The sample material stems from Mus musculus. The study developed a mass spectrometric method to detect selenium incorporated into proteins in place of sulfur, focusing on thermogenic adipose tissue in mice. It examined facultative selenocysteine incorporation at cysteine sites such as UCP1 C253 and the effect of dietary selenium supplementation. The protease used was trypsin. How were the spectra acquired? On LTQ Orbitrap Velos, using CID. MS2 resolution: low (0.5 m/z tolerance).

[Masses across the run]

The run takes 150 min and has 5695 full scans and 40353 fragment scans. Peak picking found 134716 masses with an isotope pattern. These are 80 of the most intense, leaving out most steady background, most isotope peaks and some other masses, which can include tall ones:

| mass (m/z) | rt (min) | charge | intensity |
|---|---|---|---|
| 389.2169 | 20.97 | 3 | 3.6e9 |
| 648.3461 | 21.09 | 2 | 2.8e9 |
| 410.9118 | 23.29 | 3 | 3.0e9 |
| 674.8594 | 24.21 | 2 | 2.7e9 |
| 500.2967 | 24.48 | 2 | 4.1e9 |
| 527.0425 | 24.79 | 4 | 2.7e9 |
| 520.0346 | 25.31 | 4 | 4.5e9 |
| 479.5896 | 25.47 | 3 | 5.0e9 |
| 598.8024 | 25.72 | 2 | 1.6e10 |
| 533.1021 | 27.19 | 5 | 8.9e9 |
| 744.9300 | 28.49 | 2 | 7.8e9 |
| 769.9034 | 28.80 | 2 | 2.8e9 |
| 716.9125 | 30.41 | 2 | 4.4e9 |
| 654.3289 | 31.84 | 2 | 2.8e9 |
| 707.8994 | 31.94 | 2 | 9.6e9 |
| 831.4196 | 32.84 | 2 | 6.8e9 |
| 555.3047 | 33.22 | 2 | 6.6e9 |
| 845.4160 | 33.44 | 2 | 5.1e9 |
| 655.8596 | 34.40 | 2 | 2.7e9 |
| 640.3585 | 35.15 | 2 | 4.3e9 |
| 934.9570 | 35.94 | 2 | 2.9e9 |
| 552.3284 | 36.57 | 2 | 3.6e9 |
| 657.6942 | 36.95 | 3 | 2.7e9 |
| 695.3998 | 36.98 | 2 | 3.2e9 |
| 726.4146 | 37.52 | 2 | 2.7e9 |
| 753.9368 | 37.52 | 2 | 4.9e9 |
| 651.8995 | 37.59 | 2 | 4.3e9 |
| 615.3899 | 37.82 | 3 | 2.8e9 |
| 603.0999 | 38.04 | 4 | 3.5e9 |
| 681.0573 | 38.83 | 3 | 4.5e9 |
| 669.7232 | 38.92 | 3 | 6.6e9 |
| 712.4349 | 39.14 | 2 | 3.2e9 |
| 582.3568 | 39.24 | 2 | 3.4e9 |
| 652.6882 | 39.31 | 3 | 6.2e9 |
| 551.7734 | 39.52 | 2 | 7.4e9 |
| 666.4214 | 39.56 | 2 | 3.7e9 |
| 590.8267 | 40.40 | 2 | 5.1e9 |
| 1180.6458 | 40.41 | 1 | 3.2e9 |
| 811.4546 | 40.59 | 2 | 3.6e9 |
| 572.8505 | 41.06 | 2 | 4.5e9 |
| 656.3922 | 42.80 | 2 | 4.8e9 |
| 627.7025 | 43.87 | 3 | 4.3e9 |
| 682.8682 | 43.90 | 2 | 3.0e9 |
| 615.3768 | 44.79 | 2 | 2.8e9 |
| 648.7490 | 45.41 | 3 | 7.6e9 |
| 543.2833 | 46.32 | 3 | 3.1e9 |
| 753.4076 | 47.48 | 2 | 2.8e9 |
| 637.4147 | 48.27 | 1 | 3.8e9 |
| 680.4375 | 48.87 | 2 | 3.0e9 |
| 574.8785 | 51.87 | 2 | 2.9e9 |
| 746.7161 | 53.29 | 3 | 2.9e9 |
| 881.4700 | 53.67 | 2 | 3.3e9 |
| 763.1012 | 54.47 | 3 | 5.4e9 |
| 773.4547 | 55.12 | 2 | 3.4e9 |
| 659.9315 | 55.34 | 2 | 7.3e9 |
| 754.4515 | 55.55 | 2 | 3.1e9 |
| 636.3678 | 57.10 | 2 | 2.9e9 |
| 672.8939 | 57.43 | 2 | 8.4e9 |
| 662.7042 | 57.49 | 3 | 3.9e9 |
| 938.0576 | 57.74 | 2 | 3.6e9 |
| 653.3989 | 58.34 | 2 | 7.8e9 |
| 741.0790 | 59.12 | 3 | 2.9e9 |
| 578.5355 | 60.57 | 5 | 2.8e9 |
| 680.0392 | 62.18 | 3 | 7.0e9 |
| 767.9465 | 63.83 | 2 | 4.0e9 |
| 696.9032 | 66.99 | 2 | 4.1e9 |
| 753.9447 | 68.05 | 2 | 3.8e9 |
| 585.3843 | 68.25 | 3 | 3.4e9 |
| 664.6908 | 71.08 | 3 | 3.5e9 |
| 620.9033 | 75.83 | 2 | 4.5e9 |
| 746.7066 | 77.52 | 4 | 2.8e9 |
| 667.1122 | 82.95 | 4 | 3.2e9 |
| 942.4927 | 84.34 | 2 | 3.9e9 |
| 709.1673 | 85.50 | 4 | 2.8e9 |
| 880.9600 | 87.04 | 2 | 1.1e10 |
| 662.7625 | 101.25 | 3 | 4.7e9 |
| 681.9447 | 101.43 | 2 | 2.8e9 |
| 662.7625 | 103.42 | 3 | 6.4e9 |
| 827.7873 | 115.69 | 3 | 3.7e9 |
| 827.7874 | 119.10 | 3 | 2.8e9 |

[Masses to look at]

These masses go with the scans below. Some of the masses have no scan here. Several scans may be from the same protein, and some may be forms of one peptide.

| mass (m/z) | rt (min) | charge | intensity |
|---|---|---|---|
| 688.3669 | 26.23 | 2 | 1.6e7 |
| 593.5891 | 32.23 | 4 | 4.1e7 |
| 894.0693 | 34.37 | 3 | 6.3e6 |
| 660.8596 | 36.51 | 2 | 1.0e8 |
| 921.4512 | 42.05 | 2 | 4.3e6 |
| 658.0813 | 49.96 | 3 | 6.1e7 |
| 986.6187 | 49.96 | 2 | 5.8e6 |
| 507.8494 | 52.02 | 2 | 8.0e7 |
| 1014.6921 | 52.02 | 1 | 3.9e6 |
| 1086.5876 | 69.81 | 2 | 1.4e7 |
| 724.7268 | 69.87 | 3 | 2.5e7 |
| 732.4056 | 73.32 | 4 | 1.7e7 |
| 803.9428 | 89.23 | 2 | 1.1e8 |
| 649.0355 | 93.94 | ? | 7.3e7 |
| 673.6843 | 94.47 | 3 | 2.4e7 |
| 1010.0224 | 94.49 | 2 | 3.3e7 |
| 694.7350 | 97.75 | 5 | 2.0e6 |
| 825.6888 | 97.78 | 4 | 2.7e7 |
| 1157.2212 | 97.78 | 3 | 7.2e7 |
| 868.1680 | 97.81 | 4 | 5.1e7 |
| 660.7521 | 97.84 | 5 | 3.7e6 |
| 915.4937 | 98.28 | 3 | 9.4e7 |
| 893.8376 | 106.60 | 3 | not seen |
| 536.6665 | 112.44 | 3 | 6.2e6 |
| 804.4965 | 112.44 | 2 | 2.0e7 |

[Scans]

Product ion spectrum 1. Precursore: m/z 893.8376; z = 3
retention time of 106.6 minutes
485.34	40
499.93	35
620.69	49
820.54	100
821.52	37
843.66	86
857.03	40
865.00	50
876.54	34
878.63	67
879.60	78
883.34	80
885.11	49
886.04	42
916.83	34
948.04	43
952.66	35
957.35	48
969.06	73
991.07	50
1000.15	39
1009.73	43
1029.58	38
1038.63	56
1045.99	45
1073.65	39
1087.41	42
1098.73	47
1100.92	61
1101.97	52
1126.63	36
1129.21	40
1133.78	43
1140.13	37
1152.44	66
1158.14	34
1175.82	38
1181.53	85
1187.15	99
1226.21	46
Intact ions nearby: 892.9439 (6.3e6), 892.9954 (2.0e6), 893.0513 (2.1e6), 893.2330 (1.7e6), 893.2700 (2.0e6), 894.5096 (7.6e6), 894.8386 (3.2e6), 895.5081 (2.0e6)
Fragment ions:
820.54: y5
957.35: y6
1133.78: y18^2+
485.34: b3
1126.63: b8
1038.63: b17^2+
821.52: y5 isotope
Possible peptides: {"[+229.1629]-ALAPTWEQLALGLEHSET[+27.9949]VK[+229.1629]": 0.25, "[+229.1629]-ALAPTWEQLALGLEHS[+27.9949]ETVK[+229.1629]": 0.10}
Positional isomers that this scan does not fully resolve.

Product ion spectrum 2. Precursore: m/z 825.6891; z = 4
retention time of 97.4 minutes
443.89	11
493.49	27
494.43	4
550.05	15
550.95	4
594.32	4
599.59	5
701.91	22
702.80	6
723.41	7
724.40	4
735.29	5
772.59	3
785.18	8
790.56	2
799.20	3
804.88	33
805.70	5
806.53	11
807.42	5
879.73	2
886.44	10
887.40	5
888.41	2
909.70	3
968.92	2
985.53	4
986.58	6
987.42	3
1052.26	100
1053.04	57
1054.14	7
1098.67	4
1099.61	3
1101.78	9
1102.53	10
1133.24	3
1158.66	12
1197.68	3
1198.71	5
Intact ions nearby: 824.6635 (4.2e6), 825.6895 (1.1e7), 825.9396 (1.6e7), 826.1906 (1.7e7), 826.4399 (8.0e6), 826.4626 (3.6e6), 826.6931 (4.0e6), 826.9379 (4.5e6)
Fragment ions:
909.70: y12^2+
1052.26: y15^2+
701.91: y15^3+
1101.78: y16^2+
594.32: b4
723.41: b5
886.44: b6
443.89: b6^2+
985.53: b7
493.49: b7^2+
1098.67: b8
550.05: b8^2+
1197.68: b9
806.53: b13-18^2+
724.40: b5 isotope
887.40: b6 isotope
Possible peptides: {"[+229.1629]-LPPGEYVLVPSTFEPHK[+229.1629]DGDFC[+125.0477]IR": 0.90}

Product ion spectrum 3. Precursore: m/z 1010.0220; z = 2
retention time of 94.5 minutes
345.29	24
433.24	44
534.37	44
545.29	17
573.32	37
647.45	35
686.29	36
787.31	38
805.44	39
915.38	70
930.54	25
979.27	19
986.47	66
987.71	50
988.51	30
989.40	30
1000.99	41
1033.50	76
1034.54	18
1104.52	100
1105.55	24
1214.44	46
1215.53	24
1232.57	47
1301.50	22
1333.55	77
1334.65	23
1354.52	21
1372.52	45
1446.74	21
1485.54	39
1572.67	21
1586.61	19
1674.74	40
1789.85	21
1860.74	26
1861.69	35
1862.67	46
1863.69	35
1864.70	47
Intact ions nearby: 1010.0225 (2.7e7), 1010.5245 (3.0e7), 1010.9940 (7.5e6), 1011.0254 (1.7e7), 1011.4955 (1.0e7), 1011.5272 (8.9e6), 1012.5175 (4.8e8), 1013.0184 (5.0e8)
Fragment ions:
433.24: y2
534.37: y3
647.45: y4
805.44: y6
1033.50: y7
1104.52: y8
1232.57: y9
1333.55: y10
1446.74: y11
1674.74: y12
345.29: b1
573.32: b2
686.29: b3
787.31: b4
915.38: b5
986.47: b6
1214.44: b7
1301.50: b8
1372.52: b9
1485.54: b10
1586.61: b11
1354.52: b9-18
545.29: a2
1000.99: precursor-18^2+
1034.54: y7 isotope
1105.55: y8 isotope
1334.65: y10 isotope
Possible peptides: {"[+229.1629]-DC[+125.0477]LTQAC[+125.0477]SALTGK[+229.1629]": 0.99}

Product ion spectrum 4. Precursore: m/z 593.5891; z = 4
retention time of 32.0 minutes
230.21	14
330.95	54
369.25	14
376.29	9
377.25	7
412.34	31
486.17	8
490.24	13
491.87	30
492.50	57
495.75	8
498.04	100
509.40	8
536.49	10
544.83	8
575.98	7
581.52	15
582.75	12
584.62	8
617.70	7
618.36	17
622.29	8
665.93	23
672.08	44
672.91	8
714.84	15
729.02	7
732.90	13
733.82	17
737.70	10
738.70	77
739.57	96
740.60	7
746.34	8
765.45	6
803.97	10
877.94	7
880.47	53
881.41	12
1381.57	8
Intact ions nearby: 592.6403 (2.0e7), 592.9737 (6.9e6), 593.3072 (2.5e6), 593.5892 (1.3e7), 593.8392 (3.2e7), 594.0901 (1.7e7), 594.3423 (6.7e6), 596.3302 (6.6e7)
Fragment ions:
376.29: y1
617.70: y6^2+
412.34: y6^3+
746.34: y8^2+
498.04: y8^3+
803.97: y9^2+
536.49: y9^3+
877.94: y10^2+
665.93: y12^3+
490.24: b2
618.36: b3
765.45: b4
880.47: b5
1381.57: b9
732.90: b10-18^2+
881.41: b5 isotope
Possible peptides: {"[+229.1629]-FIQFDQEEDTK[+229.1629]RK[+229.1629]": 0.99}

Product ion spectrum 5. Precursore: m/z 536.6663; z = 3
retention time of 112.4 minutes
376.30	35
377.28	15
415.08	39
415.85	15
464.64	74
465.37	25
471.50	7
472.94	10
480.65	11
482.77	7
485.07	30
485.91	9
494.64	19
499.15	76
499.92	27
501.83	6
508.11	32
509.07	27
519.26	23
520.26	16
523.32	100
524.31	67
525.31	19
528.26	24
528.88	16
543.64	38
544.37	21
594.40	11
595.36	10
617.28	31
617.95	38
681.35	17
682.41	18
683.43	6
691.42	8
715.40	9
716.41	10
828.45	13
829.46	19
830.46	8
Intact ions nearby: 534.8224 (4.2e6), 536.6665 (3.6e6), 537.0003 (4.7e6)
Fragment ions:
376.30: y1
523.32: y2
594.40: y3
681.35: y4
715.40: b5
828.45: b6
415.08: b6^2+
464.64: b7^2+
508.11: b8^2+
543.64: b9^2+
617.28: b10^2+
Possible peptides: {"[+229.1629]-DLSGLLVSAFK[+229.1629]": 0.99}

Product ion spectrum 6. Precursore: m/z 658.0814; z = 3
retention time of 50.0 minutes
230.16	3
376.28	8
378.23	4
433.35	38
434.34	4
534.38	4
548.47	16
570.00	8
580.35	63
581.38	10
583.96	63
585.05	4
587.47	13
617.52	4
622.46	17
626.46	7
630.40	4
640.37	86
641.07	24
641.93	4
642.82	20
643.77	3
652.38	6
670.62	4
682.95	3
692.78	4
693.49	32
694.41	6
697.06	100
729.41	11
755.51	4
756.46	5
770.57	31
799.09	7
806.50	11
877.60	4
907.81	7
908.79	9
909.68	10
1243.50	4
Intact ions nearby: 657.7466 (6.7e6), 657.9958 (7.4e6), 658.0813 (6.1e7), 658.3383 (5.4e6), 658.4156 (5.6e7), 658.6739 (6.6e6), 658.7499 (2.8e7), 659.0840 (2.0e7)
Fragment ions:
376.28: y1
433.35: y2
580.35: y3
693.49: y4
806.50: y5
877.60: y6
587.47: b1
755.51: b3
378.23: b3^2+
548.47: b6^2+
583.96: b7^2+
640.37: b8^2+
697.06: b9^2+
770.57: b10^2+
799.09: b11^2+
434.34: y2 isotope
581.38: y3 isotope
694.41: y4 isotope
Possible peptides: {"[+229.1629]-K[+229.1629]PAPS[+27.9949]QALLFGK[+229.1629]": 0.85}

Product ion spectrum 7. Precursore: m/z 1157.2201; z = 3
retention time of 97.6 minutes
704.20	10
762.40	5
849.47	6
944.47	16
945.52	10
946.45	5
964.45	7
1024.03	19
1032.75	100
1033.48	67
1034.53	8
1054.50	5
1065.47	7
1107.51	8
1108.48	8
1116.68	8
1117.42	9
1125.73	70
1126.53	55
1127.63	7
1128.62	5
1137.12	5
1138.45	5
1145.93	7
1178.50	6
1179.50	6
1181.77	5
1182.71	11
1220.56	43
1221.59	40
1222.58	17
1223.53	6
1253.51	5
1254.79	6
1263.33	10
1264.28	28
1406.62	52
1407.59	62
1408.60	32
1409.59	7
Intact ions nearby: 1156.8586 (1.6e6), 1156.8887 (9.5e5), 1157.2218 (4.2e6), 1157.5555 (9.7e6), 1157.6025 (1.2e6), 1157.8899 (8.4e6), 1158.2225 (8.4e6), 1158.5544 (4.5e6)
Fragment ions:
762.40: y4
849.47: y5
964.45: y6
1065.47: y7
1178.50: y8
1032.75: y17^2+
1125.73: y18^2+
1263.33: y20^2+
944.47: b6
1107.51: b7
1220.56: b8
1406.62: b9
1253.51: b20^2+
1116.68: y18-18^2+
945.52: b6 isotope
1221.59: b8 isotope
Possible peptides: {"[+229.1629]-VC[+125.0477]NSSVYLWPNSDANTGELTDSSAC[+125.0477]K[+229.1629]": 0.90}

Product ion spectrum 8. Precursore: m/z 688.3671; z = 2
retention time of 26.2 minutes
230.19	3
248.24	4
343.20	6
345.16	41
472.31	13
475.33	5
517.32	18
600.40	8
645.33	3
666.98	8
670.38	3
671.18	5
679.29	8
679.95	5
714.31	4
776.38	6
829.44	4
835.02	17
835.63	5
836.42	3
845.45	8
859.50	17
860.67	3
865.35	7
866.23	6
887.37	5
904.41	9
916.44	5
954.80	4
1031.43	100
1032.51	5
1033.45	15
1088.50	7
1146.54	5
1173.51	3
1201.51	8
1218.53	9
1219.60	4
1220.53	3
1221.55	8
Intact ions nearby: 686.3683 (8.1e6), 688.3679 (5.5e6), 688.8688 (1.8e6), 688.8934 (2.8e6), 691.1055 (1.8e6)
Fragment ions:
345.16: y3
776.38: y8
904.41: y9
1033.45: y10
517.32: y10^2+
343.20: b1
472.31: b2
600.40: b3
714.31: b5
845.45: b6
916.44: b7
1031.43: b8
1088.50: b9
1201.51: b10
645.33: y6-17
887.37: y9-17
1173.51: a10
679.29: precursor-18^2+
1032.51: b8 isotope
Possible peptides: {"[+229.1629]-LEQGGMADGLR": 0.99}

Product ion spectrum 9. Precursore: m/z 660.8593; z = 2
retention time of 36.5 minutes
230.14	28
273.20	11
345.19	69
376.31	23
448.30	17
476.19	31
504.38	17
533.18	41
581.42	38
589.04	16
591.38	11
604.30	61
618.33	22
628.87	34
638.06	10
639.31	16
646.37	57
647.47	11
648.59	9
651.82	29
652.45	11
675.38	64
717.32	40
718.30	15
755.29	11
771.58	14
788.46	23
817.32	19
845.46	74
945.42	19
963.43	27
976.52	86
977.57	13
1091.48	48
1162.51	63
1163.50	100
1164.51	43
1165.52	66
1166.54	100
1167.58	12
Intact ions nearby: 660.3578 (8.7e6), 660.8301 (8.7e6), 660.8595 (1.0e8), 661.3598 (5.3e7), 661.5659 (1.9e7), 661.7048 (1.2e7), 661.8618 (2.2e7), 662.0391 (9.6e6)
Fragment ions:
376.31: y1
604.30: y2
675.38: y3
788.46: y4
845.46: y5
976.52: y6
345.19: b1
476.19: b2
533.18: b3
646.37: b4
717.32: b5
945.42: b6
448.30: a2
618.33: a4
651.82: precursor-18^2+
647.47: b4 isotope
718.30: b5 isotope
977.57: y6 isotope
Possible peptides: {"[+229.1629]-DMGLAC[+125.0477]K[+229.1629]": 0.99}

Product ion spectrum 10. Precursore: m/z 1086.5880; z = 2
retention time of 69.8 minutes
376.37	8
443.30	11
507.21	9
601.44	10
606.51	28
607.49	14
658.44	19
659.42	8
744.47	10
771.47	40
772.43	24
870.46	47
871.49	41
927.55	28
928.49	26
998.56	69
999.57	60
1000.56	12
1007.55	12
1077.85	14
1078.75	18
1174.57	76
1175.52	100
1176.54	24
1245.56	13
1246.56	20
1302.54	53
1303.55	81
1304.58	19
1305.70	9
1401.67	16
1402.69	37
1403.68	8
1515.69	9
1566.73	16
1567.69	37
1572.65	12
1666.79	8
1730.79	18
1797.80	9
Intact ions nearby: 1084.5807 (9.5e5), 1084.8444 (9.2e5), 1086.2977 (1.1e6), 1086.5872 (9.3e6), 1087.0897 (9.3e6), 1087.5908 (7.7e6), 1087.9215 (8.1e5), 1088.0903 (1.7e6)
Fragment ions:
376.37: y1
507.21: y2
606.51: y3
1174.57: y8
1245.56: y9
1302.54: y10
1401.67: y11
443.30: b2
601.44: b4
658.44: b5
771.47: b6
870.46: b7
927.55: b8
998.56: b9
1566.73: b14
1077.85: precursor-18^2+
607.49: y3 isotope
659.42: b5 isotope
772.43: b6 isotope
Possible peptides: {"[+229.1629]-NVGTGLVGAPAC[+125.0477]GDVMK[+229.1629]": 0.99}

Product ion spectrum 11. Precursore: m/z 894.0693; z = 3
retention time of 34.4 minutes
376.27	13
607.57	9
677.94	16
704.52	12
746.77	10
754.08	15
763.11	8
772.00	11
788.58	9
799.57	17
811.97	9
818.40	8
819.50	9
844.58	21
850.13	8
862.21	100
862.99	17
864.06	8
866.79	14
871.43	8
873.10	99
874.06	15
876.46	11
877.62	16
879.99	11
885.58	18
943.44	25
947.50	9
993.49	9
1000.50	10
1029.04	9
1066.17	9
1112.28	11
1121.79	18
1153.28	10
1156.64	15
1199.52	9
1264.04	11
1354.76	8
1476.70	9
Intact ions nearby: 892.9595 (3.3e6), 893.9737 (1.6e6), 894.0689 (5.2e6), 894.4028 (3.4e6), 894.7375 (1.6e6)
Fragment ions:
1199.52: y13
819.50: b5
947.50: b6
1000.50: b16^2+
1029.04: b17^2+
Possible peptides: {"[+229.1629]-MQAQMQMQM[+15.9949]QGGDSDSGALGQHV": 0.25, "[+229.1629]-MQAQMQM[+15.9949]QMQGGDSDSGALGQHV": 0.20, "[+229.1629]-M[+15.9949]QAQMQMQMQGGDSDSGALGQHV": 0.15}
Positional isomers that this scan does not fully resolve.

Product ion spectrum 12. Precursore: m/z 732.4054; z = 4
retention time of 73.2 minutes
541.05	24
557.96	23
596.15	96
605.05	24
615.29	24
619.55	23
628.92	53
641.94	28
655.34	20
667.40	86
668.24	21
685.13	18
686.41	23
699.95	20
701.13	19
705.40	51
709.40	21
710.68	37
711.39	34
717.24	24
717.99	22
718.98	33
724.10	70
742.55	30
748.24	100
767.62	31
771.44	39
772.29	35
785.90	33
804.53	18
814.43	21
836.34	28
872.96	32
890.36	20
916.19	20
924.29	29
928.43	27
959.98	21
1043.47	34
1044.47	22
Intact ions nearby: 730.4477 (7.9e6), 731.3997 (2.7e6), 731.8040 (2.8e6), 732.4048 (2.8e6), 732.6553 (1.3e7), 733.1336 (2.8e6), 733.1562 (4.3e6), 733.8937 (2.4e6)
Fragment ions:
615.29: y5
686.41: y6
814.43: y7
928.43: y8
1043.47: y9
924.29: y16^2+
959.98: y17^2+
605.05: b8^2+
767.62: b11^2+
705.40: b16^3+
771.44: b18^3+
655.34: b3-17
628.92: y11^2+ or b14^3+
1044.47: y9 isotope
Possible peptides: {"[+229.1629]-QWQLSHAQVLLHNVDNQAVLLDR": 0.99}

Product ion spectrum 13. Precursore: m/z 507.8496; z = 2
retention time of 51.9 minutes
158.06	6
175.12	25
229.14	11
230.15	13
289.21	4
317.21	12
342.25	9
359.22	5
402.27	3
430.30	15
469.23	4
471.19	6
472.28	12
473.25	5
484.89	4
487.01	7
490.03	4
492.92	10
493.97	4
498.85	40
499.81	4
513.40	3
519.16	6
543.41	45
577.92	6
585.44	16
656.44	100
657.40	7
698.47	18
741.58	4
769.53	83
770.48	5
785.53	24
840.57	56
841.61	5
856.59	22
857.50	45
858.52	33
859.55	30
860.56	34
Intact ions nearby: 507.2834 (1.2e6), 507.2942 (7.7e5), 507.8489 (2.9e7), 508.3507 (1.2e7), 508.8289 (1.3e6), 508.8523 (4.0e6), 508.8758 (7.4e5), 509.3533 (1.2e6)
Fragment ions:
175.12: y1
359.22: y3
472.28: y4
585.44: y5
698.47: y6
317.21: b1
430.30: b2
543.41: b3
656.44: b4
769.53: b5
840.57: b6
158.06: y1-17
229.14: y2-17
342.25: y3-17
289.21: a1
402.27: a2
741.58: a5
498.85: precursor-18^2+
473.25: y4 isotope
657.40: b4 isotope
770.48: b5 isotope
841.61: b6 isotope
Possible peptides: {"[+229.1629]-SLLLLAR": 0.99}

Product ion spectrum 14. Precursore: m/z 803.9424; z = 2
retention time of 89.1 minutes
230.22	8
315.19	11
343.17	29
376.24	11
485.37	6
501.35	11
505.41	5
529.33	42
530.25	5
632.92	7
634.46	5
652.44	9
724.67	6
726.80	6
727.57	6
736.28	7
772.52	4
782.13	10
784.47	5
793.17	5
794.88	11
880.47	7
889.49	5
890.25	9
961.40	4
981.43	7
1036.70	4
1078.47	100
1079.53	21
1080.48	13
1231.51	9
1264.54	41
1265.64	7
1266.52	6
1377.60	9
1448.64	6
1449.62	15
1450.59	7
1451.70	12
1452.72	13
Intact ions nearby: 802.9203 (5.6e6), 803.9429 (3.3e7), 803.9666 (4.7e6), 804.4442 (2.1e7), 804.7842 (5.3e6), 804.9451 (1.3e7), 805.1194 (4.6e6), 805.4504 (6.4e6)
Fragment ions:
376.24: y1
505.41: y2
652.44: y3
880.47: y4
981.43: y5
1078.47: y6
1264.54: y7
632.92: y7^2+
343.17: b1
529.33: b2
1231.51: b7
634.46: y3-18
315.19: a1
501.35: a2
794.88: precursor-18^2+
530.25: b2 isotope
1079.53: y6 isotope
1265.64: y7 isotope
Possible peptides: {"[+229.1629]-LWPTC[+125.0477]FEK[+229.1629]": 0.99}

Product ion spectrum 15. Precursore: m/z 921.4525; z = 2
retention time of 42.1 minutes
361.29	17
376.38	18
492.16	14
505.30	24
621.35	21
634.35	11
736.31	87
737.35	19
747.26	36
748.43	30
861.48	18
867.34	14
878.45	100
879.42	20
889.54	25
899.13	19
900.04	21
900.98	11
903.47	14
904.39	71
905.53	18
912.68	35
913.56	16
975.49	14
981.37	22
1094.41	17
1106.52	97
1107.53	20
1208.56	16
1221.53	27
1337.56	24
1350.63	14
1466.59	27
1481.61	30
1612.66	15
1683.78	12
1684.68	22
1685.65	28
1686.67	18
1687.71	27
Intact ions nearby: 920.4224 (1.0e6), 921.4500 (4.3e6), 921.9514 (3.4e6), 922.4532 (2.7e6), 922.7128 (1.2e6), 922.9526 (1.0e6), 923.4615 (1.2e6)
Fragment ions:
376.38: y1
505.30: y2
634.35: y3
748.43: y4
861.48: y5
975.49: y6
1106.52: y7
1221.53: y8
1350.63: y9
1481.61: y10
361.29: b1
492.16: b2
621.35: b3
736.31: b4
867.34: b5
981.37: b6
1094.41: b7
1208.56: b8
1337.56: b9
1466.59: b10
912.68: precursor-18^2+
737.35: b4 isotope
1107.53: y7 isotope
Possible peptides: {"[+229.1629]-MMEDMNLNEEK[+229.1629]": 0.99}

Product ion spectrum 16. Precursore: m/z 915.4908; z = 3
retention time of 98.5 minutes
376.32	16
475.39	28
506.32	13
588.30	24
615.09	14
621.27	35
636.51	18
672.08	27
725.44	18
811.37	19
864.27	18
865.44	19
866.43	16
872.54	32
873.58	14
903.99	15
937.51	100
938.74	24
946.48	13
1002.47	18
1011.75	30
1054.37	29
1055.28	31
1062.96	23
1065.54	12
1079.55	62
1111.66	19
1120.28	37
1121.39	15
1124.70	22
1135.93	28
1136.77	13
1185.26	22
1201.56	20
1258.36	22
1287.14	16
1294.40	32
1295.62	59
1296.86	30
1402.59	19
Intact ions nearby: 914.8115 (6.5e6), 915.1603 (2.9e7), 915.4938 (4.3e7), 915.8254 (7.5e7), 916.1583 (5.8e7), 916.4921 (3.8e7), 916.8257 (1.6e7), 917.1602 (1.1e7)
Fragment ions: no assignments
Possible peptides: no confident match

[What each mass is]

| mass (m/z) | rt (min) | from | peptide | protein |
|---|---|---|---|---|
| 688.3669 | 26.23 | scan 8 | [+229.1629]-LEQGGMADGLR | Sart1 |
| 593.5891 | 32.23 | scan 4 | [+229.1629]-FIQFDQEEDTK[+229.1629]RK[+229.1629] | Ufsp2 |
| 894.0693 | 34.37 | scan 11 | [+229.1629]-MQAQMQMQM[+15.9949]QGGDSDSGALGQHV (only a guess) | Septin2, if the peptide is right |
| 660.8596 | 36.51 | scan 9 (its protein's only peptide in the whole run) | [+229.1629]-DMGLAC[+125.0477]K[+229.1629] | Coa7 (rests on one peptide) |
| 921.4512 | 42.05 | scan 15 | [+229.1629]-MMEDMNLNEEK[+229.1629] | Diaph2 |
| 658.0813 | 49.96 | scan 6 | [+229.1629]-K[+229.1629]PAPS[+27.9949]QALLFGK[+229.1629] | Bcat2 |
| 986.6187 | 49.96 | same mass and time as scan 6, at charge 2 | [+229.1629]-K[+229.1629]PAPS[+27.9949]QALLFGK[+229.1629] | Bcat2 |
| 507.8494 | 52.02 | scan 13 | [+229.1629]-SLLLLAR | Diaph2 (or a close relative) |
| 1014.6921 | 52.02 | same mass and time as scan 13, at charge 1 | [+229.1629]-SLLLLAR | Diaph2 (or a close relative) |
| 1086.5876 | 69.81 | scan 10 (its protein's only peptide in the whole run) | [+229.1629]-NVGTGLVGAPAC[+125.0477]GDVMK[+229.1629] | Iscu (rests on one peptide) |
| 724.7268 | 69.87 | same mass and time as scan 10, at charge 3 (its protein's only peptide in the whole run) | [+229.1629]-NVGTGLVGAPAC[+125.0477]GDVMK[+229.1629] | Iscu (rests on one peptide) |
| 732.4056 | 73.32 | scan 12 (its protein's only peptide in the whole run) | [+229.1629]-QWQLSHAQVLLHNVDNQAVLLDR | Syne3 (rests on one peptide) |
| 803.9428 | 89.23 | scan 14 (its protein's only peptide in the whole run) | [+229.1629]-LWPTC[+125.0477]FEK[+229.1629] | Akr1b8 (rests on one peptide) |
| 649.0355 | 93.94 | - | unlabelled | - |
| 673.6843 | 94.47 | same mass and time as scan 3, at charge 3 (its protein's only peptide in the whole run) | [+229.1629]-DC[+125.0477]LTQAC[+125.0477]SALTGK[+229.1629] | Arfrp1 (rests on one peptide) |
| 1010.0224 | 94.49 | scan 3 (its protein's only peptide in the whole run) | [+229.1629]-DC[+125.0477]LTQAC[+125.0477]SALTGK[+229.1629] | Arfrp1 (rests on one peptide) |
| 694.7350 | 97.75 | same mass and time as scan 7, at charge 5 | [+229.1629]-VC[+125.0477]NSSVYLWPNSDANTGELTDSSAC[+125.0477]K[+229.1629] | Ufsp2 |
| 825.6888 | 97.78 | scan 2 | [+229.1629]-LPPGEYVLVPSTFEPHK[+229.1629]DGDFC[+125.0477]IR | Capn2 |
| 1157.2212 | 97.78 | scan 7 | [+229.1629]-VC[+125.0477]NSSVYLWPNSDANTGELTDSSAC[+125.0477]K[+229.1629] | Ufsp2 |
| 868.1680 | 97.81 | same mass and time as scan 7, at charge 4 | [+229.1629]-VC[+125.0477]NSSVYLWPNSDANTGELTDSSAC[+125.0477]K[+229.1629] | Ufsp2 |
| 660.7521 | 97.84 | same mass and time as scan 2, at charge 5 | [+229.1629]-LPPGEYVLVPSTFEPHK[+229.1629]DGDFC[+125.0477]IR | Capn2 |
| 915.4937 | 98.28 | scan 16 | unlabelled | - |
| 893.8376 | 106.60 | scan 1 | [+229.1629]-ALAPTWEQLALGLEHSET[+27.9949]VK[+229.1629] (only a guess) | Txndc5, if the peptide is right |
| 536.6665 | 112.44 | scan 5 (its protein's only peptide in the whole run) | [+229.1629]-DLSGLLVSAFK[+229.1629] | Lyst (rests on one peptide) |
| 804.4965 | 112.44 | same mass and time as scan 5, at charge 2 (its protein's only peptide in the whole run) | [+229.1629]-DLSGLLVSAFK[+229.1629] | Lyst (rests on one peptide) |

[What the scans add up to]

- Scans 4 and 7: 2 peptides of Ufm1-specific protease 2 (Ufsp2, Q99K23). These scans cover residues 49-74 and 79-91 of its 461 residues.
- Scans 13 and 15: 2 peptides of Protein diaphanous homolog 2 (Diaph2, O70566). These scans cover residues 105-115 and 255-261 of its 1098 residues. 1 of the peptides could also come from a close relative.